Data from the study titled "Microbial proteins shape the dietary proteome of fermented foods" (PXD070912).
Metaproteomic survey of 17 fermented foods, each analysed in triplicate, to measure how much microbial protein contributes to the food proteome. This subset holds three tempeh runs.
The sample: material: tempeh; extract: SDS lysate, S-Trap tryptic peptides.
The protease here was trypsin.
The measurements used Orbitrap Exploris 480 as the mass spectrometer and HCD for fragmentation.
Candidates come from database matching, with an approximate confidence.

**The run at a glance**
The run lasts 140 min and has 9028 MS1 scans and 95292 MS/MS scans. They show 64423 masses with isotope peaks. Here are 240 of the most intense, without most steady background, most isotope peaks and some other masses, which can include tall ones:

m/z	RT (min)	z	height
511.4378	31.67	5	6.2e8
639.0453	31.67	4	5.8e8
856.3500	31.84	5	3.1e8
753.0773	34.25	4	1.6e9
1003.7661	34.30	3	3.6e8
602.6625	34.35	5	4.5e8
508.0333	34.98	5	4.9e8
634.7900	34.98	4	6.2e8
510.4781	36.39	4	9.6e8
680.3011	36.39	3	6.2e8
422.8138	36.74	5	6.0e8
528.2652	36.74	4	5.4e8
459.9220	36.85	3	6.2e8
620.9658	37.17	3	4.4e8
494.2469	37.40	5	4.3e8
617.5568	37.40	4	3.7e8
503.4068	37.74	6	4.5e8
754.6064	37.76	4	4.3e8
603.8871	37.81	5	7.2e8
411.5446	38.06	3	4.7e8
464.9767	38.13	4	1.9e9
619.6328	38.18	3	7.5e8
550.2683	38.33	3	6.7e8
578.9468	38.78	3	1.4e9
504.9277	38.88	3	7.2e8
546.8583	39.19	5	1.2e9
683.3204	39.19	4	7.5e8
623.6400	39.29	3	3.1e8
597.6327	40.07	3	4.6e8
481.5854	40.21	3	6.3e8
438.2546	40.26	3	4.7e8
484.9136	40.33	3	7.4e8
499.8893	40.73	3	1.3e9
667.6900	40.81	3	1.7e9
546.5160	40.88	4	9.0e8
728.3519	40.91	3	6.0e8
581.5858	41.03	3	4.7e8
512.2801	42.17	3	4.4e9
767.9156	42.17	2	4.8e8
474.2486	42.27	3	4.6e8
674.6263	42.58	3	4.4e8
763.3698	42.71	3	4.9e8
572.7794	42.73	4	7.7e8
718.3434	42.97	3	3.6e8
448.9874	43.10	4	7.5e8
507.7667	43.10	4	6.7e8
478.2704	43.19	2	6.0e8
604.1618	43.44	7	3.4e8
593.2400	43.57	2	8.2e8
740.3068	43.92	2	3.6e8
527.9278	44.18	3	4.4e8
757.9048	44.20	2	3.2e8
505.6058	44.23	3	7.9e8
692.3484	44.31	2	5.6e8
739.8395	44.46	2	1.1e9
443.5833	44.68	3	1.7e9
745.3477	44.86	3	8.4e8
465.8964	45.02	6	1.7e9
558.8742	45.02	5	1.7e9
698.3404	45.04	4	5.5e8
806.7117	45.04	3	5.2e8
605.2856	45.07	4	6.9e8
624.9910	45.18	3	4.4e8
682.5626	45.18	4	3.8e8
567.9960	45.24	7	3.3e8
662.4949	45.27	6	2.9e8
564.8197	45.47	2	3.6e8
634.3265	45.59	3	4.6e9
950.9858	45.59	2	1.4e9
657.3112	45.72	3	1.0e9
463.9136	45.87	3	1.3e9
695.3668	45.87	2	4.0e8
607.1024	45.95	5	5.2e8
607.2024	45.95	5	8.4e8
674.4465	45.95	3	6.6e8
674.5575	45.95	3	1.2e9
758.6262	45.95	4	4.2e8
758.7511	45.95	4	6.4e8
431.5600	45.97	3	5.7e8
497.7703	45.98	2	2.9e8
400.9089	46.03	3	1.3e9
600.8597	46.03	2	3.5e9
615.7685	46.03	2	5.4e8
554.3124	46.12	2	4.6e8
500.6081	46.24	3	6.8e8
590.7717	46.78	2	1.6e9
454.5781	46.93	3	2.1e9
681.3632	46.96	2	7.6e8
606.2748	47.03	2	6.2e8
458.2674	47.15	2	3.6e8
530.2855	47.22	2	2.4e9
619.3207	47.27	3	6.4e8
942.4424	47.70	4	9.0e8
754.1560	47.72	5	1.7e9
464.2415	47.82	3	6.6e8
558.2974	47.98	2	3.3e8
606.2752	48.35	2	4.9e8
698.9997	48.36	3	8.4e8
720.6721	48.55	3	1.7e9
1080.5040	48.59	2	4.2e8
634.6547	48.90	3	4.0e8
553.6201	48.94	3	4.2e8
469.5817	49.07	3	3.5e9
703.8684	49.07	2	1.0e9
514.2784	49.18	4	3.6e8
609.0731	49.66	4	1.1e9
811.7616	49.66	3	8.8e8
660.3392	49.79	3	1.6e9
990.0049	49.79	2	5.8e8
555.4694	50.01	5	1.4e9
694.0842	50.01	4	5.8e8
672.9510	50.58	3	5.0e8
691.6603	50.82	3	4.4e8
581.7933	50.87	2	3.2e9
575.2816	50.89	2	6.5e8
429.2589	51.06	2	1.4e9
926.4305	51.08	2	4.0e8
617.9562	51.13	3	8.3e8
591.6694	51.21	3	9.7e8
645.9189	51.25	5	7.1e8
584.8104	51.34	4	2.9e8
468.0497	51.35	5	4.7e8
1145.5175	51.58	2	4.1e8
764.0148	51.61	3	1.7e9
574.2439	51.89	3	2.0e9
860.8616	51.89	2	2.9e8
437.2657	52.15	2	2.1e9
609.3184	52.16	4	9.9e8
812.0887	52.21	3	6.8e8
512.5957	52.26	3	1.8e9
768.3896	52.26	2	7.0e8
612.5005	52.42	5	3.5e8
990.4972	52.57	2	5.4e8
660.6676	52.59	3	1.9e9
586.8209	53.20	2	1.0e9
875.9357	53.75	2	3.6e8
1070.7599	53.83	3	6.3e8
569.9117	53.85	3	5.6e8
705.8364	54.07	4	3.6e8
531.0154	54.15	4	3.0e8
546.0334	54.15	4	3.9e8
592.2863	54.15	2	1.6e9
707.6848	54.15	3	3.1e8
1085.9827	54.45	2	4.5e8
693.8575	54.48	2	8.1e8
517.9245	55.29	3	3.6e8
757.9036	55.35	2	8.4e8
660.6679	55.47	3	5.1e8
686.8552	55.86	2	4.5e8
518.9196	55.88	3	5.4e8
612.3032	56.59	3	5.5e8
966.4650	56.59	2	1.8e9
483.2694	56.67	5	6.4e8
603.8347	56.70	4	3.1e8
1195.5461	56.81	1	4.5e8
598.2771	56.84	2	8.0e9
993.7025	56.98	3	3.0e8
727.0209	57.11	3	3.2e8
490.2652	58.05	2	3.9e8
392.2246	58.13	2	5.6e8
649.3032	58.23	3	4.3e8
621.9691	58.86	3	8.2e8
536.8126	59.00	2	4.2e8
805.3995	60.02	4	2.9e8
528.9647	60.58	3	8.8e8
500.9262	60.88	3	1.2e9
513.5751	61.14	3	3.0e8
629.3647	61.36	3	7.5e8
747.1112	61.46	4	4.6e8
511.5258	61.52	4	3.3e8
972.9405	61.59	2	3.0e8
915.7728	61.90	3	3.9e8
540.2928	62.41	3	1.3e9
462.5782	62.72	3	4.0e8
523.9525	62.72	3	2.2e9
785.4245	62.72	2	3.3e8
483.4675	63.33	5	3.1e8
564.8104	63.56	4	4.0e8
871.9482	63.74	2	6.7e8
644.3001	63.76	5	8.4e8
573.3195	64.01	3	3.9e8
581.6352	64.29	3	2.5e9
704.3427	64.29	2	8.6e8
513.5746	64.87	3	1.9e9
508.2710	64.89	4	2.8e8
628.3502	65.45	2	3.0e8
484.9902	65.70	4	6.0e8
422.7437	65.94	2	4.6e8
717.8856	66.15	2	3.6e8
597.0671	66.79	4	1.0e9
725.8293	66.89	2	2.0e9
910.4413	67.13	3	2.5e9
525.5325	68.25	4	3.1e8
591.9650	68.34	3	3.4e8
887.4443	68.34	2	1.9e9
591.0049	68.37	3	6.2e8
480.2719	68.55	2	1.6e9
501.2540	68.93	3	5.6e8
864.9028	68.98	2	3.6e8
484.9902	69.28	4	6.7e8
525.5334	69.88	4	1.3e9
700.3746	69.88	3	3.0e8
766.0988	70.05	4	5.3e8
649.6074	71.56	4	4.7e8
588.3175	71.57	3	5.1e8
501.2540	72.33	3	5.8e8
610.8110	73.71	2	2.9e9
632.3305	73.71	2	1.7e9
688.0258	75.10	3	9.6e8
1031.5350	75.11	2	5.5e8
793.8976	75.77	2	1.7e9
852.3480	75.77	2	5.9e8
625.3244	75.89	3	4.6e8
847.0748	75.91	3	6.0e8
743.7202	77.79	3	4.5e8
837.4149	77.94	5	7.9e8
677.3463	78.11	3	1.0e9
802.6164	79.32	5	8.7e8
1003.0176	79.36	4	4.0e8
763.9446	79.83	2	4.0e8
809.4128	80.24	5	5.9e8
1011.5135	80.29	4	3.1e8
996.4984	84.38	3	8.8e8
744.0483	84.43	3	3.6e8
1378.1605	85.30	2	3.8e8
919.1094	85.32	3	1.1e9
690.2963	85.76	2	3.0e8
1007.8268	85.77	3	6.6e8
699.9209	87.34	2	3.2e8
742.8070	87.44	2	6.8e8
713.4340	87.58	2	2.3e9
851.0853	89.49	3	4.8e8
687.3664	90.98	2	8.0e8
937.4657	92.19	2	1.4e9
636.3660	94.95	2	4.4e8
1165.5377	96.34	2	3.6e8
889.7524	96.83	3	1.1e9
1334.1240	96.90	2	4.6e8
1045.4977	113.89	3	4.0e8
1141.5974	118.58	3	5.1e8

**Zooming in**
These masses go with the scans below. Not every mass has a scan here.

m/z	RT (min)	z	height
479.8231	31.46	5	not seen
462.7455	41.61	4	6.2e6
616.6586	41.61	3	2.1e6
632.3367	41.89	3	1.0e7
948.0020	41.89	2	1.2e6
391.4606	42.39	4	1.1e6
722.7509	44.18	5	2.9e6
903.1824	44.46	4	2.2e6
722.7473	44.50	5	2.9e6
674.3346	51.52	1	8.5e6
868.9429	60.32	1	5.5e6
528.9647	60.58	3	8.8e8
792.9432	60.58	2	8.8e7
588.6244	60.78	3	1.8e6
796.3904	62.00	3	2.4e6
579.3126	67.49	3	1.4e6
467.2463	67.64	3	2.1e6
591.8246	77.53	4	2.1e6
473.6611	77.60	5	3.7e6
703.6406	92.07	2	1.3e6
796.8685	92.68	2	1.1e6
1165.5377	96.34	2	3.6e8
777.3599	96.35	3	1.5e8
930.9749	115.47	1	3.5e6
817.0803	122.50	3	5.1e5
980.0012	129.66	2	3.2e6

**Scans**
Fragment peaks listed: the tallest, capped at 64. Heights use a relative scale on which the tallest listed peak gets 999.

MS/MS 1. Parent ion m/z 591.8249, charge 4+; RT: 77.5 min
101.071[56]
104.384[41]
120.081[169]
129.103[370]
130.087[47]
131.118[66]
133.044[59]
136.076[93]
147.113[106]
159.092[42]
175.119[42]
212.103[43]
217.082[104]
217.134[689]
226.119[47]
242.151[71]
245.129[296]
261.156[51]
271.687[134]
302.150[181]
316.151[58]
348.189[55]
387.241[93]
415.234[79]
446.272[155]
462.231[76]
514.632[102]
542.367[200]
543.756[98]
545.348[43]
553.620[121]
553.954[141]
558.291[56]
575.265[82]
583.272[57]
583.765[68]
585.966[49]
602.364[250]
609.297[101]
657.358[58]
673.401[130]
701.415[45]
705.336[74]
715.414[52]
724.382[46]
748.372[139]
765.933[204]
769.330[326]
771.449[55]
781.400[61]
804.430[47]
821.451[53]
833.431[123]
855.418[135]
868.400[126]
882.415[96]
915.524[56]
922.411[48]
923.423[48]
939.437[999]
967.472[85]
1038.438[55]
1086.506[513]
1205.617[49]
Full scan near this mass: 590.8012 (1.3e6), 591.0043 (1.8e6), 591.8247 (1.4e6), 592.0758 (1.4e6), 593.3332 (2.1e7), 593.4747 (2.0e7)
Leading candidate: VDWKETPAAHVFNVDLPGLKK 60%; else anything else 40%
Annotated peaks: 120.081 [immonium F], 129.103 [y1-H2O], 130.087 [y1-NH3], 147.113 [y1], 159.092 [immonium W], 271.687 [y5(2+)], 542.367 [y5], 609.297 [b11-NH3(2+)], 748.372 [b13(2+)], 855.418 [b15(2+)]
Likely interfering peptide: TDVYWWDAK, 2+, precursor 592.27. Ions: 217.082 [b2], 316.151 [b3], 705.336 [y5], 868.400 [y6], 967.472 [y7]

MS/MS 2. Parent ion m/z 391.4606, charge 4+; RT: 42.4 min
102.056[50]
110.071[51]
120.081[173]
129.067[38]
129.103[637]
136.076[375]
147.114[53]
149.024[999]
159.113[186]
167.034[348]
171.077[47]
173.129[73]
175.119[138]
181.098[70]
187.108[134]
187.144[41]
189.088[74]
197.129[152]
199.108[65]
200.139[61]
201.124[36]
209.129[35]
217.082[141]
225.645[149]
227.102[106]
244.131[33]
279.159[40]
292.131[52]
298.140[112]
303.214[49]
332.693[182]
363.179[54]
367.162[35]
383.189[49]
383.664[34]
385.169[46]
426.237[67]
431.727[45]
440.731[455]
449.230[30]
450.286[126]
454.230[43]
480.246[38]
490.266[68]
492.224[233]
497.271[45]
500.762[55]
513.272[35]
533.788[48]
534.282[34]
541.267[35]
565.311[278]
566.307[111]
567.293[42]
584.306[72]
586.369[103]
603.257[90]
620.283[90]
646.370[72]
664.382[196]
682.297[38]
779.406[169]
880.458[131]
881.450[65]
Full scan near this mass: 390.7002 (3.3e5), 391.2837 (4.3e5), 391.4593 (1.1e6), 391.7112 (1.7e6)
Leading candidate: AKPEASVTDVDFKR 99%
Annotated peaks: 102.056 [immonium E], 120.081 [immonium F], 175.119 [y1], 200.139 [b2], 225.645 [y3(2+)], 298.140 [PEA internal], 303.214 [y2], 332.693 [y5(2+)], 426.237 [b4], 431.727 [y7-H2O(2+)], 440.731 [y7(2+)], 450.286 [y3], 480.246 [b5-NH3], 490.266 [y8(2+)], 497.271 [b5], 533.788 [y9(2+)], 565.311 [y4], 584.306 [b6], 646.370 [y5-H2O], 664.382 [y5], 779.406 [y6], 880.458 [y7], 881.450 [b9-H2O]

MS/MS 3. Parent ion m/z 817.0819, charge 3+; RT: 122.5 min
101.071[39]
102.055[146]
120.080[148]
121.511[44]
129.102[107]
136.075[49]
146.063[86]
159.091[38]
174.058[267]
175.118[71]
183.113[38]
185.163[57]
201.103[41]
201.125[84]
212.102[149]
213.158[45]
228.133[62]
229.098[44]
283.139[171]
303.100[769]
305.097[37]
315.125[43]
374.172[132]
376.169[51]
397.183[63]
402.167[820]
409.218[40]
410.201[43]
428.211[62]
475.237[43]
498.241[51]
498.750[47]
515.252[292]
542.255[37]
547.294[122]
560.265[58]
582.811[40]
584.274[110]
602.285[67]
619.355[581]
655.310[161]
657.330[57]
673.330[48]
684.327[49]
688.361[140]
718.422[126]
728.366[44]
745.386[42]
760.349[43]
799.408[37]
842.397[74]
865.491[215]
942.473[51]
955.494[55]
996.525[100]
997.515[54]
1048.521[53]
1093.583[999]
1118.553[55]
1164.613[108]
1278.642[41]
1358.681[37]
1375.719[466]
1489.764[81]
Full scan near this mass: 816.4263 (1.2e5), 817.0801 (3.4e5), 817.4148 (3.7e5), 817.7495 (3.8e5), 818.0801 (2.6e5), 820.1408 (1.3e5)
Leading candidate: (ac)-MEVISASSLNPNAPMFVPLAYR 99%
Annotated peaks: 102.055 [immonium E], 120.080 [immonium F], 136.075 [immonium Y], 146.063 [a1], 174.058 [b1], 175.118 [y1], 185.163 [VI-CO internal], 201.103 [PM-CO internal], 212.102 [NP internal], 213.158 [VI internal], 228.133 [LN internal], 229.098 [PM internal], 283.139 [PNA internal], 303.100 [b2], 374.172 [a3], 376.169 [PMF internal], 397.183 [NPNA internal], 402.167 [b3], 409.218 [y3], 475.237 [PMFV internal], 515.252 [b4], 547.294 [y9(2+)], 582.811 [y10(2+)], 584.274 [b5-H2O], 602.285 [b5], 619.355 [y5], 655.310 [b6-H2O], 688.361 [y12(2+)], 718.422 [y6], 745.386 [y13(2+)], 760.349 [b7], 865.491 [y7], 996.525 [y8], 1093.583 [y9], 1164.613 [y10], 1358.681 [y12-NH3], 1375.719 [y12], 1489.764 [y13]

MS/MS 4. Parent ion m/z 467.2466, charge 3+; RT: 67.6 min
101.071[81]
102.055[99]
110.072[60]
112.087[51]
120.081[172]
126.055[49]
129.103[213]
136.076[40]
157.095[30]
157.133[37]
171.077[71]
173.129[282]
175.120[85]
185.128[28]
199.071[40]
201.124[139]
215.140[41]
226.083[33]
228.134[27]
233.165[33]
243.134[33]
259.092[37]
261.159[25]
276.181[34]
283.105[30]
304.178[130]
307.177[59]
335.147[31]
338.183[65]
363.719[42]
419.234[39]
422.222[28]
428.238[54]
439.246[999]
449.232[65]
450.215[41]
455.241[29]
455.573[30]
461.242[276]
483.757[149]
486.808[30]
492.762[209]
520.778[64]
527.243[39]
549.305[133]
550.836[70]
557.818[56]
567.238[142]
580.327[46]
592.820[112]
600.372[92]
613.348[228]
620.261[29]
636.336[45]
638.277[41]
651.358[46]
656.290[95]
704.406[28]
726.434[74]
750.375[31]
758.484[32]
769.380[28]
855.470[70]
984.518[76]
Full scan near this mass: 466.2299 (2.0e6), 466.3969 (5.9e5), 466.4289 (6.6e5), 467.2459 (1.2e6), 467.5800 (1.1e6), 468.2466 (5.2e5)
Leading candidate: QSSLEEIFKYR 99%
Annotated peaks: 101.071 [a1], 102.055 [immonium E], 112.087 [immonium R-NH3], 120.081 [immonium F], 136.076 [immonium Y], 175.120 [y1], 199.071 [b2-NH3], 307.177 [y4(2+)], 338.183 [y2], 363.719 [y5(2+)], 419.234 [y6-H2O(2+)], 428.238 [y6(2+)], 461.242 [p-H2O(3+)], 483.757 [y7-H2O(2+)], 492.762 [y7(2+)], 527.243 [b5-H2O], 549.305 [y8(2+)], 592.820 [y9(2+)], 613.348 [y4], 636.336 [y10(2+)], 656.290 [b6-H2O], 726.434 [y5], 769.380 [b7-H2O], 855.470 [y6], 984.518 [y7]

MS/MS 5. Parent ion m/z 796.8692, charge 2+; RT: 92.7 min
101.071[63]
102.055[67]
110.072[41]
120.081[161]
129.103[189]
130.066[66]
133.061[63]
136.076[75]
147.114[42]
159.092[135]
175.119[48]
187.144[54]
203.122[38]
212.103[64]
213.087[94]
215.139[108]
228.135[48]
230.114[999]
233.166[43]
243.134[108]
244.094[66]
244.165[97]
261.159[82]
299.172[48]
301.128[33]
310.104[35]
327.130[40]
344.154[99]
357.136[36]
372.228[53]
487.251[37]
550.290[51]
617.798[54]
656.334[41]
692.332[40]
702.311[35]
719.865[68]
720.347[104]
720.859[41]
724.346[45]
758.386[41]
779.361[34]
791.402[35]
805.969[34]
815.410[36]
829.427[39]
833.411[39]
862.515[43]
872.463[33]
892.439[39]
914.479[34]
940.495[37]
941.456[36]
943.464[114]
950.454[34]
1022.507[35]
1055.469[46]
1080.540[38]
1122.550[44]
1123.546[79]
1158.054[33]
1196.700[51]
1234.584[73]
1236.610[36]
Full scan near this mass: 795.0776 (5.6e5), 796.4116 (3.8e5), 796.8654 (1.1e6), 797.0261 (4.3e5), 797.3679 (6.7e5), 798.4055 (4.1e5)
Leading candidate: IESEGGFIETWNPN 80%; else anything else 20%
Annotated peaks: 102.055 [immonium E], 120.081 [immonium F], 133.061 [y1], 159.092 [immonium W], 212.103 [y2-H2O], 213.087 [y2-NH3], 215.139 [a2], 230.114 [y2], 233.166 [FI-CO internal], 243.134 [b2], 244.094 [EGG internal], 261.159 [FI internal], 301.128 [WN internal], 327.130 [y3-NH3], 344.154 [y3], 702.311 [b7-H2O], 833.411 [b8]

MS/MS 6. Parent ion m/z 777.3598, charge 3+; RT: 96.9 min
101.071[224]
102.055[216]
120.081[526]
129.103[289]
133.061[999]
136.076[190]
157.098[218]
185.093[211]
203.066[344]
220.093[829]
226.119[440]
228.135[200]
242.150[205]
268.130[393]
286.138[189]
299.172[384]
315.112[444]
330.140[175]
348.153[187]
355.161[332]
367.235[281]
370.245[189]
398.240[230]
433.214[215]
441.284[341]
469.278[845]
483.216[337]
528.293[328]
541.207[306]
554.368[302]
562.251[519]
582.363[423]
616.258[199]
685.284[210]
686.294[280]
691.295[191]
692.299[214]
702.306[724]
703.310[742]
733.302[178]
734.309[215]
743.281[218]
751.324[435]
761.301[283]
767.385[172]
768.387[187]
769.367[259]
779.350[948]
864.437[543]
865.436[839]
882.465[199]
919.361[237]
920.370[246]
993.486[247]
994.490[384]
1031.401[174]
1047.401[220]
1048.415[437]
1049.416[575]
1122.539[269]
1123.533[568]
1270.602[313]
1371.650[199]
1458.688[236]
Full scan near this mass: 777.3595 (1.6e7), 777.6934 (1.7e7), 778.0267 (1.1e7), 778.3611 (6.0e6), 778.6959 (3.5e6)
Leading candidate: GALGVAIPGC(cam)PETFEEPQEQSN 90%
Annotated peaks: 101.071 [a2], 102.055 [immonium E], 120.081 [immonium F], 133.061 [y1], 203.066 [y2-NH3], 220.093 [y2], 228.135 [GVA internal], 242.150 [b3], 299.172 [b4], 315.112 [PGC(cam) internal], 330.140 [y3-H2O], 348.153 [y3], 355.161 [EPQ internal], 370.245 [a5], 398.240 [b5], 441.284 [a6], 469.278 [b6], 541.207 [PGC(cam)PE internal], 554.368 [a7], 582.363 [b7], 685.284 [y6-NH3], 702.306 [y6], 733.302 [PETFEE internal]

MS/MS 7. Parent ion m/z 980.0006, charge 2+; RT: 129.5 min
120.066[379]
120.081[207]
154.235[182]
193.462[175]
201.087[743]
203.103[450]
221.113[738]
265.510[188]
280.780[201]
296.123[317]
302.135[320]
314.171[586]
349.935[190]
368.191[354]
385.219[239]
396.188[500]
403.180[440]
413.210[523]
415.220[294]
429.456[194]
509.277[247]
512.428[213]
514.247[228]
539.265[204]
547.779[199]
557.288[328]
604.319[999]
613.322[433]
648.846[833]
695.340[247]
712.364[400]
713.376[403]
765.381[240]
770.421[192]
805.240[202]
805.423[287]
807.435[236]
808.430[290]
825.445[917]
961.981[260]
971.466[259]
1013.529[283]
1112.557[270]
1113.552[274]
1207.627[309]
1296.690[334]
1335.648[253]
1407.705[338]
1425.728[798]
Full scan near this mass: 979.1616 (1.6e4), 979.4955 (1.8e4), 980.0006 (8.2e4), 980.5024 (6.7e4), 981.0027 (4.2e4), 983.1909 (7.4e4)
Leading candidate: QAGGVLDAIGETIAEIAETT 90%
Annotated peaks: 120.066 [y1], 201.087 [AE internal], 203.103 [y2-H2O], 221.113 [y2], 302.135 [AET internal], 314.171 [IAE internal], 385.219 [a5], 396.188 [b5-NH3], 403.180 [y4-H2O], 413.210 [b5], 415.220 [ETIA internal], 509.277 [b6-NH3], 695.340 [b8-NH3], 712.364 [b8], 807.435 [b9-H2O], 808.430 [b9-NH3], 825.445 [b9], 1112.557 [b12], 1113.552 [b12 M+1], 1207.627 [b13-H2O], 1296.690 [b14], 1407.705 [b15-H2O], 1425.728 [b15]

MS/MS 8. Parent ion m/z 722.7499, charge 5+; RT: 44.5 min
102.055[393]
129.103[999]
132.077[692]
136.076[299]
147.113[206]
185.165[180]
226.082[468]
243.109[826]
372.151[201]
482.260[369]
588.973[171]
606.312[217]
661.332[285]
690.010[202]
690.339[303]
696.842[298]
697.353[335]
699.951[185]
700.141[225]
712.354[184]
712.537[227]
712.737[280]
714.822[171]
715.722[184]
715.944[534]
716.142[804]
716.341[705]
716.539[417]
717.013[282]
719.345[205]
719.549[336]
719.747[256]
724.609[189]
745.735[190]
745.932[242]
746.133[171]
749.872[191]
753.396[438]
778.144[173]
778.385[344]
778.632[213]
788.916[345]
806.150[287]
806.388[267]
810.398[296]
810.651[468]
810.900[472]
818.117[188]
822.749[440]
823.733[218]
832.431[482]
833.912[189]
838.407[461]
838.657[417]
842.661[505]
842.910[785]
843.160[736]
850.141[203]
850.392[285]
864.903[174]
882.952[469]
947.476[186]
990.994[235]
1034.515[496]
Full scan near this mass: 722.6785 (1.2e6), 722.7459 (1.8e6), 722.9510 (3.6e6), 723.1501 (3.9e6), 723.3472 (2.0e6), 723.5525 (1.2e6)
Leading candidate: NQEENTGNEKPSTISSETSALADKDASAKN(deam)SVASK 80%; else anything else 20%
Annotated peaks: 102.055 [immonium E], 129.103 [y1-H2O], 147.113 [y1], 226.082 [b2-NH3], 243.109 [b2], 372.151 [b3], 482.260 [y10(2+)], 588.973 [y18(3+)], 606.312 [y6], 661.332 [y13(2+)], 690.010 [y21(3+)], 690.339 [y21(3+) M+1], 719.345 [p-NH3(5+)], 719.549 [p-NH3(5+) M+1], 719.747 [p-NH3(5+) M+2], 753.396 [y15(2+)], 788.916 [y16(2+)], 822.749 [y25(3+)], 832.431 [y17(2+)], 882.952 [y18(2+)], 947.476 [y19(2+)], 990.994 [y20(2+)], 1034.515 [y21(2+)]

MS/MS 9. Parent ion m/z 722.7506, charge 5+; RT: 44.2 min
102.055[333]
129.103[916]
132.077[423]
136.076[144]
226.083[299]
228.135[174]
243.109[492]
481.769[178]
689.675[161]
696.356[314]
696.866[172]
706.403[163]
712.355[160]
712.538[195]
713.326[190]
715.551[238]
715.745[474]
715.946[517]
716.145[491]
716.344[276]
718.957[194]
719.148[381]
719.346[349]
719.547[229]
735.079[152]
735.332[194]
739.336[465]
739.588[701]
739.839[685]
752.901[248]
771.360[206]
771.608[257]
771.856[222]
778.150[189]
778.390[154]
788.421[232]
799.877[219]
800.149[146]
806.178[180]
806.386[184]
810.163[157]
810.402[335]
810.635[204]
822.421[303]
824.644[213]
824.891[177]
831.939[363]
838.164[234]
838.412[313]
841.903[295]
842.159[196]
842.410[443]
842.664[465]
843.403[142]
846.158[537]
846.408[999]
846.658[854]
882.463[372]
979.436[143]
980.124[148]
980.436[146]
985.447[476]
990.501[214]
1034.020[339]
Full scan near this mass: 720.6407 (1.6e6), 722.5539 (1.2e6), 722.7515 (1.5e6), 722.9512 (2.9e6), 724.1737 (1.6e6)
Leading candidate: NQEENTGNEKPSTISSETSALADKDASAKNSVASK as its M+1 isotope 85%; else anything else 15%
Annotated peaks: 102.055 [immonium E], 129.103 [y1-H2O], 226.083 [b2-NH3], 243.109 [b2], 481.769 [y10(2+)], 689.675 [y21(3+)], 696.356 [y14(2+)], 718.957 [p-H2O(5+)], 719.148 [p-NH3(5+)], 719.346 [p-NH3(5+) M+1], 719.547 [p-NH3(5+) M+2], 752.901 [y15(2+)], 771.856 [b14(2+)], 788.421 [y16(2+)], 822.421 [y25(3+)], 831.939 [y17(2+)], 882.463 [y18(2+)], 990.501 [y20(2+)], 1034.020 [y21(2+)]

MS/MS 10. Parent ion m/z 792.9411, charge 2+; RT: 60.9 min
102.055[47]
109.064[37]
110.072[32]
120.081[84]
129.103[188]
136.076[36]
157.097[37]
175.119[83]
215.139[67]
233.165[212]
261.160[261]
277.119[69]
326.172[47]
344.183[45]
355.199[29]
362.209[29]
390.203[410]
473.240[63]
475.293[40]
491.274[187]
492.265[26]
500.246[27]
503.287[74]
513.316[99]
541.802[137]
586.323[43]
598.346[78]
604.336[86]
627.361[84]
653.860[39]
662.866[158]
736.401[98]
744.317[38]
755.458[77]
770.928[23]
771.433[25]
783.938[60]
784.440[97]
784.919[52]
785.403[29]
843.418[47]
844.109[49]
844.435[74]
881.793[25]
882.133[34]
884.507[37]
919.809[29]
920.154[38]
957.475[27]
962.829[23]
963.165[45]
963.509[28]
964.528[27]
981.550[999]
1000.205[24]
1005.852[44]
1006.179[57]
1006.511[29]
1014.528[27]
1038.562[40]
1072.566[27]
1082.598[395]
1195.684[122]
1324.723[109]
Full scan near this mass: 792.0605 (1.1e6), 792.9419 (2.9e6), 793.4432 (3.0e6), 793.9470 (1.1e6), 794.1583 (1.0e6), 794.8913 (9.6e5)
Leading candidate: LFEITPEKNPQLR 99%
Annotated peaks: 102.055 [immonium E], 120.081 [immonium F], 175.119 [y1], 215.139 [IT internal], 233.165 [a2], 261.160 [b2], 277.119 [FE internal], 326.172 [EIT-H2O internal], 344.183 [EIT internal], 355.199 [PEK internal], 362.209 [a3], 390.203 [b3], 475.293 [a4], 491.274 [y8(2+)], 503.287 [b4], 513.316 [y4], 541.802 [y9(2+)], 586.323 [b5-H2O], 598.346 [y10(2+)], 604.336 [b5], 627.361 [y5], 653.860 [y11-H2O(2+)], 662.866 [y11(2+)], 736.401 [y12(2+)], 755.458 [y6], 783.938 [p-H2O(2+)], 784.440 [p-H2O(2+) M+1], 964.528 [y8-NH3], 981.550 [y8], 1072.566 [b9], 1082.598 [y9], 1195.684 [y10], 1324.723 [y11]

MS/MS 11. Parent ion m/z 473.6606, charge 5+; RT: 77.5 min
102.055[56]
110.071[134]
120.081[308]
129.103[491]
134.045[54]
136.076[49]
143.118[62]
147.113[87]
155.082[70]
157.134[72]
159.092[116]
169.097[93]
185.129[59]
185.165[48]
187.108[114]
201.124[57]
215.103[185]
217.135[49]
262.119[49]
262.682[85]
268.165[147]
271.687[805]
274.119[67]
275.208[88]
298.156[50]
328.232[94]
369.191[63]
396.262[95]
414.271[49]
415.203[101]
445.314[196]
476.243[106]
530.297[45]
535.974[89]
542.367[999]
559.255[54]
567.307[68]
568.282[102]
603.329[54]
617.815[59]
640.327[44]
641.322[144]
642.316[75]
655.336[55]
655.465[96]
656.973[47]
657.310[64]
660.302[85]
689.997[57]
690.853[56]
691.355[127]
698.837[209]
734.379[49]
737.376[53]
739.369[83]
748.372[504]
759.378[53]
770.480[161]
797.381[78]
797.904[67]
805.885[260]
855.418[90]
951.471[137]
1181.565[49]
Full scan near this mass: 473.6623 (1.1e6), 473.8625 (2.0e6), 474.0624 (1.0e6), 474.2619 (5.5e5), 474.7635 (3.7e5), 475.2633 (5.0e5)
Leading candidate: VDWKETPAAHVFNVDLPGLKK 99%
Annotated peaks: 102.055 [immonium E], 110.071 [immonium H], 120.081 [immonium F], 129.103 [y1-H2O], 147.113 [y1], 155.082 [PG internal], 159.092 [immonium W], 169.097 [PA internal], 187.108 [a2], 215.103 [b2], 262.119 [FN internal], 268.165 [LPG internal], 271.687 [y5(2+)], 275.208 [y2], 328.232 [y6(2+)], 396.262 [PGLK internal], 445.314 [y4], 535.974 [y15(3+)], 542.367 [y5], 559.255 [DWKE internal], 568.282 [b10(2+)], 617.815 [b11(2+)], 691.355 [b12(2+)], 739.369 [b13-H2O(2+)], 748.372 [b13(2+)], 770.480 [y7], 797.904 [b14(2+)], 855.418 [b15(2+)]

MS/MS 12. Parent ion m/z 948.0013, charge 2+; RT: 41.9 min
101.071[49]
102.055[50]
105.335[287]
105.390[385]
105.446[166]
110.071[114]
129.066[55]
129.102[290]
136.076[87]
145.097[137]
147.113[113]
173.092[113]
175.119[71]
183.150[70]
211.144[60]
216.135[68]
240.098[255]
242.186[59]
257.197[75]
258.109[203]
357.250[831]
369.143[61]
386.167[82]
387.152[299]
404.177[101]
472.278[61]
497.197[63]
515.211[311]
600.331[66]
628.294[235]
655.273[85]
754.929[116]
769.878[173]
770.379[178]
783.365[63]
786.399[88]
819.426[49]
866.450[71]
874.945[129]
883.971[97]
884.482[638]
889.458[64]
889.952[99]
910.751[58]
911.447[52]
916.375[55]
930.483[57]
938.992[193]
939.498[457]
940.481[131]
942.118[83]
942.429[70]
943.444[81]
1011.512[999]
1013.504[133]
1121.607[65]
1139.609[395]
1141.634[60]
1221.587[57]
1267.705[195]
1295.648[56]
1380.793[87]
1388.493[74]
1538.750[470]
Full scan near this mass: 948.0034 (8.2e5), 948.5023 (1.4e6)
Leading candidate: (ac)-SQEQLKKPQGEQDPIK 99%
Annotated peaks: 101.071 [immonium Q], 102.055 [a1], 129.102 [y1-H2O], 147.113 [y1], 183.150 [PI-CO internal], 211.144 [PI internal], 240.098 [b2-H2O], 242.186 [y2-H2O], 257.197 [KK internal], 258.109 [b2], 357.250 [y3], 369.143 [b3-H2O], 386.167 [QEQ internal], 387.152 [b3], 472.278 [y4], 497.197 [b4-H2O], 515.211 [b4], 600.331 [y5], 628.294 [b5], 655.273 [PQGEQD internal], 754.929 [y13(2+)], 769.878 [b13(2+)], 770.379 [b13(2+) M+1], 786.399 [y7], 874.945 [b15(2+)], 884.482 [b7], 938.992 [p-H2O(2+)], 1011.512 [y9], 1121.607 [y10-H2O], 1139.609 [y10], 1267.705 [y11], 1380.793 [y12], 1538.750 [b13]

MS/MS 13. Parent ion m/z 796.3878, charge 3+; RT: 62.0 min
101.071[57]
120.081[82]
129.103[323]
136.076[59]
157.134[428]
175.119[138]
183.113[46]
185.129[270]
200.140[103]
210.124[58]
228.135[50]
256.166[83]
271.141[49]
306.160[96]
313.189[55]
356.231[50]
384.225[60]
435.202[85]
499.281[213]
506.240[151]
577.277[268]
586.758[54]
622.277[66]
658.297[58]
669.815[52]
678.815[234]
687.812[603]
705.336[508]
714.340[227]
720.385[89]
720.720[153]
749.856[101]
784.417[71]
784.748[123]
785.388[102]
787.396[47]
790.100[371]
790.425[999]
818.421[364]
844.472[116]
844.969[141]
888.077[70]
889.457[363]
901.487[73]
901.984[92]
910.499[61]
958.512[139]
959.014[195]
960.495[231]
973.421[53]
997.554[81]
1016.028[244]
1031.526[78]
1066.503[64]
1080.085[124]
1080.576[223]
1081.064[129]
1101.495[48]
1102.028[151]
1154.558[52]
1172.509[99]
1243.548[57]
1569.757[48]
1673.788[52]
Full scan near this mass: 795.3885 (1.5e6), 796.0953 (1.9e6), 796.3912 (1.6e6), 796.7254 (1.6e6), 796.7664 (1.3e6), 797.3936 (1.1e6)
Leading candidate: AIAGASDKPVDESDAAAIQAAEMR 99%
Annotated peaks: 101.071 [immonium Q], 157.134 [a2], 175.119 [y1], 185.129 [b2], 256.166 [b3], 271.141 [QAA internal], 306.160 [y2], 313.189 [b4], 356.231 [a5], 384.225 [b5], 435.202 [y3], 506.240 [y4], 577.277 [y5], 669.815 [b14-H2O(2+)], 678.815 [b14(2+)], 705.336 [y6], 714.340 [b15(2+)], 749.856 [b16(2+)], 818.421 [y7], 889.457 [y8], 910.499 [b10], 960.495 [y9], 1031.526 [y10], 1066.503 [y21(2+)], 1102.028 [y22(2+)], 1673.788 [y16]

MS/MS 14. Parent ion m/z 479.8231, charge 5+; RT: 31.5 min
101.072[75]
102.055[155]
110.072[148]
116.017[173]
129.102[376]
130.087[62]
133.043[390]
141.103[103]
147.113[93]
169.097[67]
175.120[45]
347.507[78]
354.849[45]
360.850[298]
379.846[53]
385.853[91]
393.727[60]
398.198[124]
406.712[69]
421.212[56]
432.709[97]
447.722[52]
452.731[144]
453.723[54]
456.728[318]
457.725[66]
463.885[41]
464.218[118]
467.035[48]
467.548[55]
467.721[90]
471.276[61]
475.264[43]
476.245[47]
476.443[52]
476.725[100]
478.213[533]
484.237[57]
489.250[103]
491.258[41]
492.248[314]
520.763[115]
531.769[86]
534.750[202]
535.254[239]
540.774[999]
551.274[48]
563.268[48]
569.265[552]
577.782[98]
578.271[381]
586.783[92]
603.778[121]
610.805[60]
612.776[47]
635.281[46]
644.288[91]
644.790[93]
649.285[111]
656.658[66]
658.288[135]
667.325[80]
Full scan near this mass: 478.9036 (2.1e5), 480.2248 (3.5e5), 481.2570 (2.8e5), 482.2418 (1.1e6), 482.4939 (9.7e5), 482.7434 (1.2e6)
Leading candidate: SRANTHQC(cam)LSC(cam)PAASRPGC(cam)HK 99%
Annotated peaks: 101.072 [immonium Q], 110.072 [immonium H], 129.102 [y1-H2O], 130.087 [y1-NH3], 133.043 [immonium C(cam)], 141.103 [PA-CO internal], 147.113 [y1], 169.097 [PA internal], 360.850 [y10(3+)], 385.853 [b10(3+)], 398.198 [b7(2+)], 421.212 [y7(2+)], 447.722 [y8-H2O(2+)], 456.728 [y8(2+)], 478.213 [b8(2+)], 492.248 [y9(2+)], 531.769 [y10-H2O(2+)], 534.750 [b9(2+)], 535.254 [b9(2+) M+1], 540.774 [y10(2+)], 569.265 [b10-H2O(2+)], 578.271 [b10(2+)], 649.285 [b11-H2O(2+)], 658.288 [b11(2+)], 667.325 [b6]

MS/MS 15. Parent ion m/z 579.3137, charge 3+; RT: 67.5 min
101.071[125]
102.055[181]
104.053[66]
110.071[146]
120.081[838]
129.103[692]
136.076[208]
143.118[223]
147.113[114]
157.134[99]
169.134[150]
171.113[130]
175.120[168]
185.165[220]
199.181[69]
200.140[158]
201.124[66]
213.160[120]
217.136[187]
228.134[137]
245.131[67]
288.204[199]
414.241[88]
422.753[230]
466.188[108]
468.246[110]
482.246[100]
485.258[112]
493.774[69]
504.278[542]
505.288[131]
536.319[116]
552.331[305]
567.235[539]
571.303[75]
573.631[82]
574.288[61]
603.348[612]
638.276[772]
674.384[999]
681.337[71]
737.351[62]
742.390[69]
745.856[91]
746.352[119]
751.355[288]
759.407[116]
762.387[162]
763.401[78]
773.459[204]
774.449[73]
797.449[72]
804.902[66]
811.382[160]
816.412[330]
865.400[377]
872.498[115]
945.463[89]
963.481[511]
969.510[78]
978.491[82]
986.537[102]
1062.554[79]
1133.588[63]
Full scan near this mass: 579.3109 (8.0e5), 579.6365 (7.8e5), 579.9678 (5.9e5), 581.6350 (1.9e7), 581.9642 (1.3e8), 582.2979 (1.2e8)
Leading candidate: VLDKDSTGFVAVSELR 99%
Annotated peaks: 102.055 [immonium E], 120.081 [immonium F], 143.118 [VA-CO internal], 171.113 [VA internal], 175.120 [y1], 185.165 [a2], 213.160 [b2], 288.204 [y2], 482.246 [b9(2+)], 504.278 [y4], 571.303 [b5], 573.631 [p-NH3(3+)], 603.348 [y5], 674.384 [y6], 762.387 [y14(2+)], 773.459 [y7], 816.412 [b8], 945.463 [b9-H2O], 963.481 [b9], 1062.554 [b10], 1133.588 [b11]
Likely interfering peptide: KMEKELINLATMC(cam)R, 3+, precursor 579.64. Ions: 466.188 [y3], 638.276 [y5], 759.407 [b6], 865.400 [y7], 872.498 [b7], 978.491 [y8], 986.537 [b8]

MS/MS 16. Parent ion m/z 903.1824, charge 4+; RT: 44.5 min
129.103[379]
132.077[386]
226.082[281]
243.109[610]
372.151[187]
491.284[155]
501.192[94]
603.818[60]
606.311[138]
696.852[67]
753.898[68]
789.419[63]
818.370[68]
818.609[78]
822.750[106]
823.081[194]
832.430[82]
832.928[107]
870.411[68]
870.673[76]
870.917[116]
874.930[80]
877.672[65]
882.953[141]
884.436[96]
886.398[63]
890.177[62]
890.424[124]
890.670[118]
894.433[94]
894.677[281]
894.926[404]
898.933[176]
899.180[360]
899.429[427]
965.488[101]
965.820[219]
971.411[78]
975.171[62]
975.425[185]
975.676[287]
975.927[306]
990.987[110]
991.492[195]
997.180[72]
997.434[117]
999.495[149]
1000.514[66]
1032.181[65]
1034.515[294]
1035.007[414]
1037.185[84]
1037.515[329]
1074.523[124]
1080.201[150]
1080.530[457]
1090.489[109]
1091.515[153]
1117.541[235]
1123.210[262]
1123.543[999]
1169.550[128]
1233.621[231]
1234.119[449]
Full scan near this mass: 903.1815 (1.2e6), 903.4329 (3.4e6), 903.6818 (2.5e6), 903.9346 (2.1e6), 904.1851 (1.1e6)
Leading candidate: NQEENTGNEKPSTISSETSALADKDASAKN(deam)SVASK 90%
Annotated peaks: 129.103 [y1-H2O], 226.082 [b2-NH3], 243.109 [b2], 372.151 [b3], 491.284 [y5], 501.192 [b4], 603.818 [y12(2+)], 606.311 [y6], 696.852 [y14(2+)], 822.750 [y25(3+)], 823.081 [y25(3+) M+1], 832.430 [y17(2+)], 832.928 [y17(2+) M+1], 882.953 [y18(2+)], 898.933 [p-NH3(4+)], 899.180 [p-NH3(4+) M+1], 899.429 [p-NH3(4+) M+2], 965.488 [y29(3+)], 965.820 [y29(3+) M+1], 990.987 [y20(2+)], 991.492 [y20(2+) M+1], 1034.515 [y21(2+)], 1035.007 [y21(2+) M+1], 1037.185 [y31(3+)], 1080.201 [y32(3+)], 1080.530 [y32(3+) M+1], 1123.210 [y33(3+)], 1123.543 [y33(3+) M+1], 1233.621 [y25(2+)], 1234.119 [y25(2+) M+1]

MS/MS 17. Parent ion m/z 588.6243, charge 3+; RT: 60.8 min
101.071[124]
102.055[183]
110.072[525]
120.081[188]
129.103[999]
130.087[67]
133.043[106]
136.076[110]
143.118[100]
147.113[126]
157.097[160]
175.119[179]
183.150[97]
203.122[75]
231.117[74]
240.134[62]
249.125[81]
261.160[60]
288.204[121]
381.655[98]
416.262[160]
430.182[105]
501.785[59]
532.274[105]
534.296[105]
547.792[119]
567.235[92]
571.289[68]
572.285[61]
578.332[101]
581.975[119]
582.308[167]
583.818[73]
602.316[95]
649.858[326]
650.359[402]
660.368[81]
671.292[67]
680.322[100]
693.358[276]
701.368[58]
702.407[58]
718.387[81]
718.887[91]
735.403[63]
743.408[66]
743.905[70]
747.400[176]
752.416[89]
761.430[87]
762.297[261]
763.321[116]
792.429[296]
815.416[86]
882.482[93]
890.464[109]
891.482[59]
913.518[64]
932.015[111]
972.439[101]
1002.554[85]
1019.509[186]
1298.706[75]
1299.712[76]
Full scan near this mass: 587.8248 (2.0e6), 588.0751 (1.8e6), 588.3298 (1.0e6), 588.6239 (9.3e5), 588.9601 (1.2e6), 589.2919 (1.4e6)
Leading candidate: GRVC(cam)EC(cam)PLVDGVQFK 99%
Annotated peaks: 101.071 [immonium Q], 102.055 [immonium E], 120.081 [immonium F], 129.103 [y1-H2O], 130.087 [y1-NH3], 133.043 [immonium C(cam)], 147.113 [y1], 261.160 [y4(2+)], 381.655 [b6(2+)], 430.182 [b7(2+)], 501.785 [y9(2+)], 578.332 [y5], 693.358 [y6], 762.297 [b6], 792.429 [y7], 972.439 [b8], 1002.554 [y9]

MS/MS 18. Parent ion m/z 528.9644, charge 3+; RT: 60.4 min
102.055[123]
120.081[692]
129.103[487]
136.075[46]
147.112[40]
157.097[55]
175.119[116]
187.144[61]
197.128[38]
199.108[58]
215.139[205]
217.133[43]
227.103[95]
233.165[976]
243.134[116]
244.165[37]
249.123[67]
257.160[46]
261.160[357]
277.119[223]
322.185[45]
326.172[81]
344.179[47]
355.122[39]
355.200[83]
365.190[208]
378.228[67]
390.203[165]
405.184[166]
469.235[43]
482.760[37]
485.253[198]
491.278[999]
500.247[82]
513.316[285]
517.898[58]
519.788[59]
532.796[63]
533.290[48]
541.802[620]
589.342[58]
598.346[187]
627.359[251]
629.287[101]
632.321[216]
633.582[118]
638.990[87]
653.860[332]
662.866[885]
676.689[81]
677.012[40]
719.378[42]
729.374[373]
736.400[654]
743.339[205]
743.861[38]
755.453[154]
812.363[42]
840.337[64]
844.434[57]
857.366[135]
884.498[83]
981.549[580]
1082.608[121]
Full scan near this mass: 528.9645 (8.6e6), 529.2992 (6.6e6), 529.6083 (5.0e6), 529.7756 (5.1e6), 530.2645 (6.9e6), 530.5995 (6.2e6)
Same neutral mass as scan 10, at another charge and at about the same time. The peaks in common include that scan's y5, y6, y8, y8(2+), y9(2+), y10(2+), y11(2+) and y12(2+).
Leading candidate: LFEITPEKNPQLR 99%
Annotated peaks: 102.055 [immonium E], 120.081 [immonium F], 175.119 [y1], 187.144 [IT-CO internal], 197.128 [IT-H2O internal], 199.108 [TP internal], 215.139 [IT internal], 227.103 [PE internal], 233.165 [a2], 243.134 [EI internal], 249.123 [FE-CO internal], 257.160 [y4(2+)], 261.160 [b2], 277.119 [FE internal], 326.172 [EIT-H2O internal], 344.179 [EIT internal], 355.200 [PEK internal], 378.228 [y6(2+)], 390.203 [b3], 482.760 [y8-NH3(2+)], 491.278 [y8(2+)], 513.316 [y4], 532.796 [y9-H2O(2+)], 533.290 [y9-NH3(2+)], 541.802 [y9(2+)], 589.342 [y10-H2O(2+)], 598.346 [y10(2+)], 627.359 [y5], 653.860 [y11-H2O(2+)], 662.866 [y11(2+)], 736.400 [y12(2+)], 755.453 [y6], 884.498 [y7], 981.549 [y8]
Likely interfering peptide: VREDENNPFYFR, 3+, precursor 529.25. Ions: 485.253 [y3], 500.247 [b4], 629.287 [b5], 632.321 [y4], 729.374 [y5]

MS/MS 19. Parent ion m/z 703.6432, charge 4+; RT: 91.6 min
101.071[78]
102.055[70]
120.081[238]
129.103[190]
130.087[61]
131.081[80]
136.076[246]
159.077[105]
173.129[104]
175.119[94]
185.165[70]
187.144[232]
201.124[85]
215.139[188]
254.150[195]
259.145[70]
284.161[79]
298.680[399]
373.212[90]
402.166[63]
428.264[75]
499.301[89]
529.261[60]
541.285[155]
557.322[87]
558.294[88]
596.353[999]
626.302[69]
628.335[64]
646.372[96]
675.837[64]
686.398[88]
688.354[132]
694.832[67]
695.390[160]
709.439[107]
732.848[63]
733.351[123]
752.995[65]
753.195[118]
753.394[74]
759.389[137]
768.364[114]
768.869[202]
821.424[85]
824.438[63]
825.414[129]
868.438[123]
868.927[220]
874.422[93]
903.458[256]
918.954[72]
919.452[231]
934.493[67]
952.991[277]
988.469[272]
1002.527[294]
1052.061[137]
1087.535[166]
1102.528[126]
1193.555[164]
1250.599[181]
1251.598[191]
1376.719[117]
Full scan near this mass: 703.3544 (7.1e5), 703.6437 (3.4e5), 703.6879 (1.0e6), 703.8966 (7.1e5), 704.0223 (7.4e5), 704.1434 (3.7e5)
Leading candidate: no peptide assigned

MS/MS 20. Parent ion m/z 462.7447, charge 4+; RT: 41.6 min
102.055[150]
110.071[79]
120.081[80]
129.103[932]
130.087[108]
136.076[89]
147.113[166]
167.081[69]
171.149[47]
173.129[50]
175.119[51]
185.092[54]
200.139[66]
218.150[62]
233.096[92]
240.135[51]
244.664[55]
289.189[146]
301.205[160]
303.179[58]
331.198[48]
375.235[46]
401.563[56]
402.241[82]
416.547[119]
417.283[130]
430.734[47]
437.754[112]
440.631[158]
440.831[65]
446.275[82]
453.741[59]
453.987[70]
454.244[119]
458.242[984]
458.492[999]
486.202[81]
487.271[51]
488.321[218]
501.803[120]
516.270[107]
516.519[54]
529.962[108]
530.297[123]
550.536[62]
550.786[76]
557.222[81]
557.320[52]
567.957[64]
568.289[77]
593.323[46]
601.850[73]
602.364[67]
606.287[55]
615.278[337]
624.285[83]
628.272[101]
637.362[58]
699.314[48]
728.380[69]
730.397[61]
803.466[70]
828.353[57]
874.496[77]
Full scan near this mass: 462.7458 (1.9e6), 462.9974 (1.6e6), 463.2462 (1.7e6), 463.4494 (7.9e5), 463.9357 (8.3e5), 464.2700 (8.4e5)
Leading candidate: EMKDAAAEKASDIAKAAK 99%
Annotated peaks: 102.055 [a1], 129.103 [y1-H2O], 130.087 [y1-NH3], 147.113 [y1], 200.139 [y2-H2O], 218.150 [y2], 233.096 [a2], 244.664 [y5(2+)], 289.189 [y3], 301.205 [y6(2+)], 401.563 [y12(3+)], 402.241 [y8(2+)], 417.283 [y4], 437.754 [y9(2+)], 458.242 [p-H2O(4+)], 458.492 [p-NH3(4+)], 486.202 [b4-H2O], 487.271 [y15(3+)], 488.321 [y5], 501.803 [y10(2+)], 529.962 [y16(3+)], 530.297 [y16(3+) M+1], 557.320 [y11-H2O(2+)], 567.957 [b17(3+)], 568.289 [b17(3+) M+1], 593.323 [y12-NH3(2+)], 601.850 [y12(2+)], 615.278 [b12-H2O(2+)], 624.285 [b12(2+)], 628.272 [b6-H2O], 637.362 [y13(2+)], 699.314 [b7-H2O], 730.397 [y15(2+)], 803.466 [y8], 828.353 [b8-H2O], 874.496 [y9]

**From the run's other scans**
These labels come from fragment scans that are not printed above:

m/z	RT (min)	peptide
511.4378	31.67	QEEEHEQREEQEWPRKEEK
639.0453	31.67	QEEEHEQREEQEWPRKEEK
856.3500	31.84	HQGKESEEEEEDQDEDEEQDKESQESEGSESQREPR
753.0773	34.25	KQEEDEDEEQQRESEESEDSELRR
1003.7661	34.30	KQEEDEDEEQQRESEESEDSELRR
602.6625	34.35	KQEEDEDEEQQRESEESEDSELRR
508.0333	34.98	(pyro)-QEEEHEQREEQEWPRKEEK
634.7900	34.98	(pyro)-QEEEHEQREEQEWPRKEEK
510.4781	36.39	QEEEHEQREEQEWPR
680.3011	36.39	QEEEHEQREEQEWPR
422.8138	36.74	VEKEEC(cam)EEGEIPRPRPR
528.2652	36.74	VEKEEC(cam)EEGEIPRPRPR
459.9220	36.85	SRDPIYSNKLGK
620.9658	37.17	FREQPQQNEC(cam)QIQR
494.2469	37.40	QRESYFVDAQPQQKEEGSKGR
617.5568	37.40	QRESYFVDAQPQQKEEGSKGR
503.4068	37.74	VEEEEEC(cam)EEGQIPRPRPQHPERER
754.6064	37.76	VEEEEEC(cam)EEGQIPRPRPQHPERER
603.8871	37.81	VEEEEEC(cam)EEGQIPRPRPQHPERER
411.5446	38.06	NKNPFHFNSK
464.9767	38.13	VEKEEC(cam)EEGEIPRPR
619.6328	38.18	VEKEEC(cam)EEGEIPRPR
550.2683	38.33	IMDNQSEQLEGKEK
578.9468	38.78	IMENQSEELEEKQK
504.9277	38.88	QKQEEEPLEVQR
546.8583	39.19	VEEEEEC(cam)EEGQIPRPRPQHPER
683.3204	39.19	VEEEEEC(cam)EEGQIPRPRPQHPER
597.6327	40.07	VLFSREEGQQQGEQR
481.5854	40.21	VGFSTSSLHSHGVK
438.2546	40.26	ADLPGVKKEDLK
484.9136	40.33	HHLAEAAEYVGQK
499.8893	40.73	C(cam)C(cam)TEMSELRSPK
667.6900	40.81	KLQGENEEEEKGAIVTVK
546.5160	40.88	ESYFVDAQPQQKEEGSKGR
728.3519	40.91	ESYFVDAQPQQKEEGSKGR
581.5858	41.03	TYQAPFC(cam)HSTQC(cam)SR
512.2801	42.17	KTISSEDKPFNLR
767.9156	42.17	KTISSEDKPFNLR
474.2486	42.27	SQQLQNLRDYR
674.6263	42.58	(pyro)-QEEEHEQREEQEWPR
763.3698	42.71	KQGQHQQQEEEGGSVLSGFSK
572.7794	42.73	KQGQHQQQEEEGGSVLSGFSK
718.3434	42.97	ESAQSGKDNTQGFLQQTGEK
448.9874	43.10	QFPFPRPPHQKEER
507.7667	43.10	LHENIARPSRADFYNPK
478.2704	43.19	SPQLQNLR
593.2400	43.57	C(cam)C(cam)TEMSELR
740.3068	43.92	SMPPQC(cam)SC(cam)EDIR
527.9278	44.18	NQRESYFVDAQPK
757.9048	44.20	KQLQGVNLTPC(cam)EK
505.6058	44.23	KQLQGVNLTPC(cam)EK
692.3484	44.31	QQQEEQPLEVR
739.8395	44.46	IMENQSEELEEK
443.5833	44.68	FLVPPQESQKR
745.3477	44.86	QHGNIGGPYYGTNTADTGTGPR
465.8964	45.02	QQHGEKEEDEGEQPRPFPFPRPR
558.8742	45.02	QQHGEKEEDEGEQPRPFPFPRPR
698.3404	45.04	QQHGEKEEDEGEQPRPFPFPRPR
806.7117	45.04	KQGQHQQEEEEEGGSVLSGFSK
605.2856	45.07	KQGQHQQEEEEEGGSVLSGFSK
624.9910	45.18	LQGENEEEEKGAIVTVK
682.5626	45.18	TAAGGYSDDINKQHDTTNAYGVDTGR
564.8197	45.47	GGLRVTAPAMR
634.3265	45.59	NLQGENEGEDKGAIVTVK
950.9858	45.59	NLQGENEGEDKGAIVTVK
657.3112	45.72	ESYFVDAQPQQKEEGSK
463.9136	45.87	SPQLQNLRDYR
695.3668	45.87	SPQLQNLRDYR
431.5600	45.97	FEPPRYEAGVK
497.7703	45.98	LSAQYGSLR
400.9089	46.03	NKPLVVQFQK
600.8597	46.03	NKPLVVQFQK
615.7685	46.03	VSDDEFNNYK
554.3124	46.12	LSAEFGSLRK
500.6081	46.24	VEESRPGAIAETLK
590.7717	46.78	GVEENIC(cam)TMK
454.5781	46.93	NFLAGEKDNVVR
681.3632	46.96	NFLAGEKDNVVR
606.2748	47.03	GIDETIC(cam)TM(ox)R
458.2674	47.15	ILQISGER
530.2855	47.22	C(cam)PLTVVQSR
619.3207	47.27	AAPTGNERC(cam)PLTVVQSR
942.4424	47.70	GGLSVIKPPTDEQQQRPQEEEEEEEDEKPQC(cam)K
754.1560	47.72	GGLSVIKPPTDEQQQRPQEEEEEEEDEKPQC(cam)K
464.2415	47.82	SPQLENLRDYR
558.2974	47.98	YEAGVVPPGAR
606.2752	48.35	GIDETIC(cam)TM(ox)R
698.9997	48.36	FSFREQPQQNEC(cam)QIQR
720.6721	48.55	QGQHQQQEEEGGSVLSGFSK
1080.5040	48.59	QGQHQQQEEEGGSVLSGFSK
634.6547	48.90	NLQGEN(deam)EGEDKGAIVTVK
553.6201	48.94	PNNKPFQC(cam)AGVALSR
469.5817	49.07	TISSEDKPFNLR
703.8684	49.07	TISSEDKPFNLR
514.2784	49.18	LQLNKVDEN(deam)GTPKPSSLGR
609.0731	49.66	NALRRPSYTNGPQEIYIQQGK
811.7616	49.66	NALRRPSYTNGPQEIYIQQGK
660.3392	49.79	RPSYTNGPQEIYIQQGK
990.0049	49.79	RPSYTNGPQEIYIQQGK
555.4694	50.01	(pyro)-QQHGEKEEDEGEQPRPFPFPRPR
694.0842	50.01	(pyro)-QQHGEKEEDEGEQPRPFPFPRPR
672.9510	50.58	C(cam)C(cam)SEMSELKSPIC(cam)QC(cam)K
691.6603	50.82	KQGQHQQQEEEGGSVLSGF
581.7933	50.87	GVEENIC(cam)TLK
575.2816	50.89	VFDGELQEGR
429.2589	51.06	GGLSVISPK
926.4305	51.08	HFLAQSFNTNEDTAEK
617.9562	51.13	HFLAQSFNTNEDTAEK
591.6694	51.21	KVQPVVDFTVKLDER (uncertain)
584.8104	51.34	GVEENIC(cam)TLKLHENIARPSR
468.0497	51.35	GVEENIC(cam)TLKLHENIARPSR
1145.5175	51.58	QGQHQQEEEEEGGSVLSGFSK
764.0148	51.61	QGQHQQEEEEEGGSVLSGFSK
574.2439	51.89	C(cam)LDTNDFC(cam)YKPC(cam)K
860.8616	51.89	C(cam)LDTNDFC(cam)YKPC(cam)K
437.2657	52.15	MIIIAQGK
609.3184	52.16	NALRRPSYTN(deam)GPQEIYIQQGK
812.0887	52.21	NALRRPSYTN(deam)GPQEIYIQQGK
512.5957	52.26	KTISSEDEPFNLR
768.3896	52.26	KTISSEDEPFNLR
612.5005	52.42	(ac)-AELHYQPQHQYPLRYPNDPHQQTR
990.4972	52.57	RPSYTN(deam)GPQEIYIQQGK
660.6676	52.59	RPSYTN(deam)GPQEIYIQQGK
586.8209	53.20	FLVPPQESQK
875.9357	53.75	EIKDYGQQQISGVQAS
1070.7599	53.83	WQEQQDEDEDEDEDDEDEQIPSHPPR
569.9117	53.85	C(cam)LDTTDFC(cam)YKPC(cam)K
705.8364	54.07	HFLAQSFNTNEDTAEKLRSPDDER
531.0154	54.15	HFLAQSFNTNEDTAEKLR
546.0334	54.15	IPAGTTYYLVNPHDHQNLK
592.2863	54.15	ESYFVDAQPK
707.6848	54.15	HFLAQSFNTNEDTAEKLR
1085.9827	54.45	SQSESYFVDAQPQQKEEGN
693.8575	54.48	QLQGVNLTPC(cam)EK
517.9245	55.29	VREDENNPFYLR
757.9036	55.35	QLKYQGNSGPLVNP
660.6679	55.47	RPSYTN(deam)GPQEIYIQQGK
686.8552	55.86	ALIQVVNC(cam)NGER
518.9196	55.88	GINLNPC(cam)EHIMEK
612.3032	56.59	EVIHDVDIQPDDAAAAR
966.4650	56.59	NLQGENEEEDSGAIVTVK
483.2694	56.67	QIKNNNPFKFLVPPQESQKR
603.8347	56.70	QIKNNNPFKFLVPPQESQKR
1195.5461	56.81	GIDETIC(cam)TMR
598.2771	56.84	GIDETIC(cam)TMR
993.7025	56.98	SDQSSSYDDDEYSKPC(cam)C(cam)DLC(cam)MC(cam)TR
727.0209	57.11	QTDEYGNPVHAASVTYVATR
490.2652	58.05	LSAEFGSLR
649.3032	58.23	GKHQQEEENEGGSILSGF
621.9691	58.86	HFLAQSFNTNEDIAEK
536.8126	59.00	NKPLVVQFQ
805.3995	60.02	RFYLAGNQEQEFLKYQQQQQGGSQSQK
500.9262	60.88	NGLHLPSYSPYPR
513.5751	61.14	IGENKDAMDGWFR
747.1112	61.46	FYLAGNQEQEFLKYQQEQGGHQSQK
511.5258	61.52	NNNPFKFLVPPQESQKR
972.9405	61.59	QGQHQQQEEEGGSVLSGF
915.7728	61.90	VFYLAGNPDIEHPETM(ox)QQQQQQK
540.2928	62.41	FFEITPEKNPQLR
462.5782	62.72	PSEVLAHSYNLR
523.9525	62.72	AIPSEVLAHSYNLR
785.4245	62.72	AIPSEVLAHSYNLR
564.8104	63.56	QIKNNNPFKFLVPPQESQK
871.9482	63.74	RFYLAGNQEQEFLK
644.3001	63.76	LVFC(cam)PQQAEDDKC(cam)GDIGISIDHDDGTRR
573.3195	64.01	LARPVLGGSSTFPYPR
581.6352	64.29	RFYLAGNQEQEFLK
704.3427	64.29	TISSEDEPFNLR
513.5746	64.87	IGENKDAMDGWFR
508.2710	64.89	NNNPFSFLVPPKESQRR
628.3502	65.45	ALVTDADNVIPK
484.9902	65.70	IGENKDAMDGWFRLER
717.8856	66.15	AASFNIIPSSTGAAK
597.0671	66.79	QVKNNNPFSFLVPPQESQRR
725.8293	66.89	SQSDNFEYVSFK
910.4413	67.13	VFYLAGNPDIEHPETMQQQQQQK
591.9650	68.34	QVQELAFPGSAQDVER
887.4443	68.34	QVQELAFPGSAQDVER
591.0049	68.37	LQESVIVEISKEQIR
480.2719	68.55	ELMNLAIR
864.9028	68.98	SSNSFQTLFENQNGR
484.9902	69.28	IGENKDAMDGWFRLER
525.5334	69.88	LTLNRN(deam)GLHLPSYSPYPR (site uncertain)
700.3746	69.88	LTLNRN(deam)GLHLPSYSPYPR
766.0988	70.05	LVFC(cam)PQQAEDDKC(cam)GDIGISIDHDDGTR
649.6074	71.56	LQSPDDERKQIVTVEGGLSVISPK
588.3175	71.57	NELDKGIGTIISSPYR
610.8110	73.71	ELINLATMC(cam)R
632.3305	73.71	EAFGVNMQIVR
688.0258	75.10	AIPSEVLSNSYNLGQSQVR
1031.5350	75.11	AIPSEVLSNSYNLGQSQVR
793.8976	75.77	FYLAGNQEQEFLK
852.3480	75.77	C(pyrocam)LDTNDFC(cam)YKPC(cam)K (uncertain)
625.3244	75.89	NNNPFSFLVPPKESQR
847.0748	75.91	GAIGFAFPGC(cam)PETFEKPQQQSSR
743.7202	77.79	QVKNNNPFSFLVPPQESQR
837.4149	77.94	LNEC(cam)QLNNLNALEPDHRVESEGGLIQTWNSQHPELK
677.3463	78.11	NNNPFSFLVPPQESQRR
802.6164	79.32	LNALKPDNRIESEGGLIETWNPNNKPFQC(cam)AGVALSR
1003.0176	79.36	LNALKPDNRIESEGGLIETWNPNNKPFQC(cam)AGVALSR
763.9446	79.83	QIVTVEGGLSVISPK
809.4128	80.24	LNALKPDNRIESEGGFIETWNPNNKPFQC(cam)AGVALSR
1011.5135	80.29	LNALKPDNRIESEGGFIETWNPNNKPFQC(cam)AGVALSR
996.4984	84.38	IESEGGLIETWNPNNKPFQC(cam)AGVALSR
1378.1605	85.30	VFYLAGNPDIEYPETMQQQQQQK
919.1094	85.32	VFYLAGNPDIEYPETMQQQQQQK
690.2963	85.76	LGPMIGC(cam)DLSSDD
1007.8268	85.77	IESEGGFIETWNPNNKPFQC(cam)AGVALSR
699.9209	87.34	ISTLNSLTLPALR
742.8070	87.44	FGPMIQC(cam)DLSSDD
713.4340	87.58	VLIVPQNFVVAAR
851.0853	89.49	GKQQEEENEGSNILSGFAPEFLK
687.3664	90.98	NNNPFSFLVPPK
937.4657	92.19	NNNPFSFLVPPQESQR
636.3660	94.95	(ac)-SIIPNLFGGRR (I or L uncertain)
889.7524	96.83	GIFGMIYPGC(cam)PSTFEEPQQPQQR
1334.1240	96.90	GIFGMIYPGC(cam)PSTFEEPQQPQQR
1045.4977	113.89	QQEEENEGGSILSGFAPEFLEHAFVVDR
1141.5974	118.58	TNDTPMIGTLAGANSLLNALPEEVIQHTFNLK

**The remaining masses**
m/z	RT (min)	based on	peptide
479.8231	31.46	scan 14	SRANTHQC(cam)LSC(cam)PAASRPGC(cam)HK
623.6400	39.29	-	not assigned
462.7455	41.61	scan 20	EMKDAAAEKASDIAKAAK
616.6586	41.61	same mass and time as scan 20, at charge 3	EMKDAAAEKASDIAKAAK
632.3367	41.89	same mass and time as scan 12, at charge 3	(ac)-SQEQLKKPQGEQDPIK
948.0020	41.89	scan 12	(ac)-SQEQLKKPQGEQDPIK
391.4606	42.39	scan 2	AKPEASVTDVDFKR
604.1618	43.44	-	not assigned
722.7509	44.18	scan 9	NQEENTGNEKPSTISSETSALADKDASAKNSVASK as its M+1 isotope
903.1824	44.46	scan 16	NQEENTGNEKPSTISSETSALADKDASAKN(deam)SVASK
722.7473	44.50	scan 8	NQEENTGNEKPSTISSETSALADKDASAKN(deam)SVASK (uncertain)
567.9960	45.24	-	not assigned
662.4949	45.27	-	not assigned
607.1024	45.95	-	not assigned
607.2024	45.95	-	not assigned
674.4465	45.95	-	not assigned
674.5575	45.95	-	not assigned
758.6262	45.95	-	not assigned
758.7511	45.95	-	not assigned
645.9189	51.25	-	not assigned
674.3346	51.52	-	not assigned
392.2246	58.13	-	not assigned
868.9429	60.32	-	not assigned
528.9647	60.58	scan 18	LFEITPEKNPQLR
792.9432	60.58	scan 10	LFEITPEKNPQLR
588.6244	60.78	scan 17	GRVC(cam)EC(cam)PLVDGVQFK
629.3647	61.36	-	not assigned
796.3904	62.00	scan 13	AIAGASDKPVDESDAAAIQAAEMR
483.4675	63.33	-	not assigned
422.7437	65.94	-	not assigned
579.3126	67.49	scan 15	VLDKDSTGFVAVSELR
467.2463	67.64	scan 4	QSSLEEIFKYR
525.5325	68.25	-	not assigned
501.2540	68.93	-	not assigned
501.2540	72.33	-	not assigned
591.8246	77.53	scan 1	VDWKETPAAHVFNVDLPGLKK (uncertain)
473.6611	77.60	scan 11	VDWKETPAAHVFNVDLPGLKK
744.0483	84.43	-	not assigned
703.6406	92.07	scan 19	not assigned
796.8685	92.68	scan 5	IESEGGFIETWNPN (uncertain)
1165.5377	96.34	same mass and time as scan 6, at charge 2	GALGVAIPGC(cam)PETFEEPQEQSN
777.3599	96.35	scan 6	GALGVAIPGC(cam)PETFEEPQEQSN
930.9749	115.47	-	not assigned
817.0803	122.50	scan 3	(ac)-MEVISASSLNPNAPMFVPLAYR
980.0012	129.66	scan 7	QAGGVLDAIGETIAEIAETT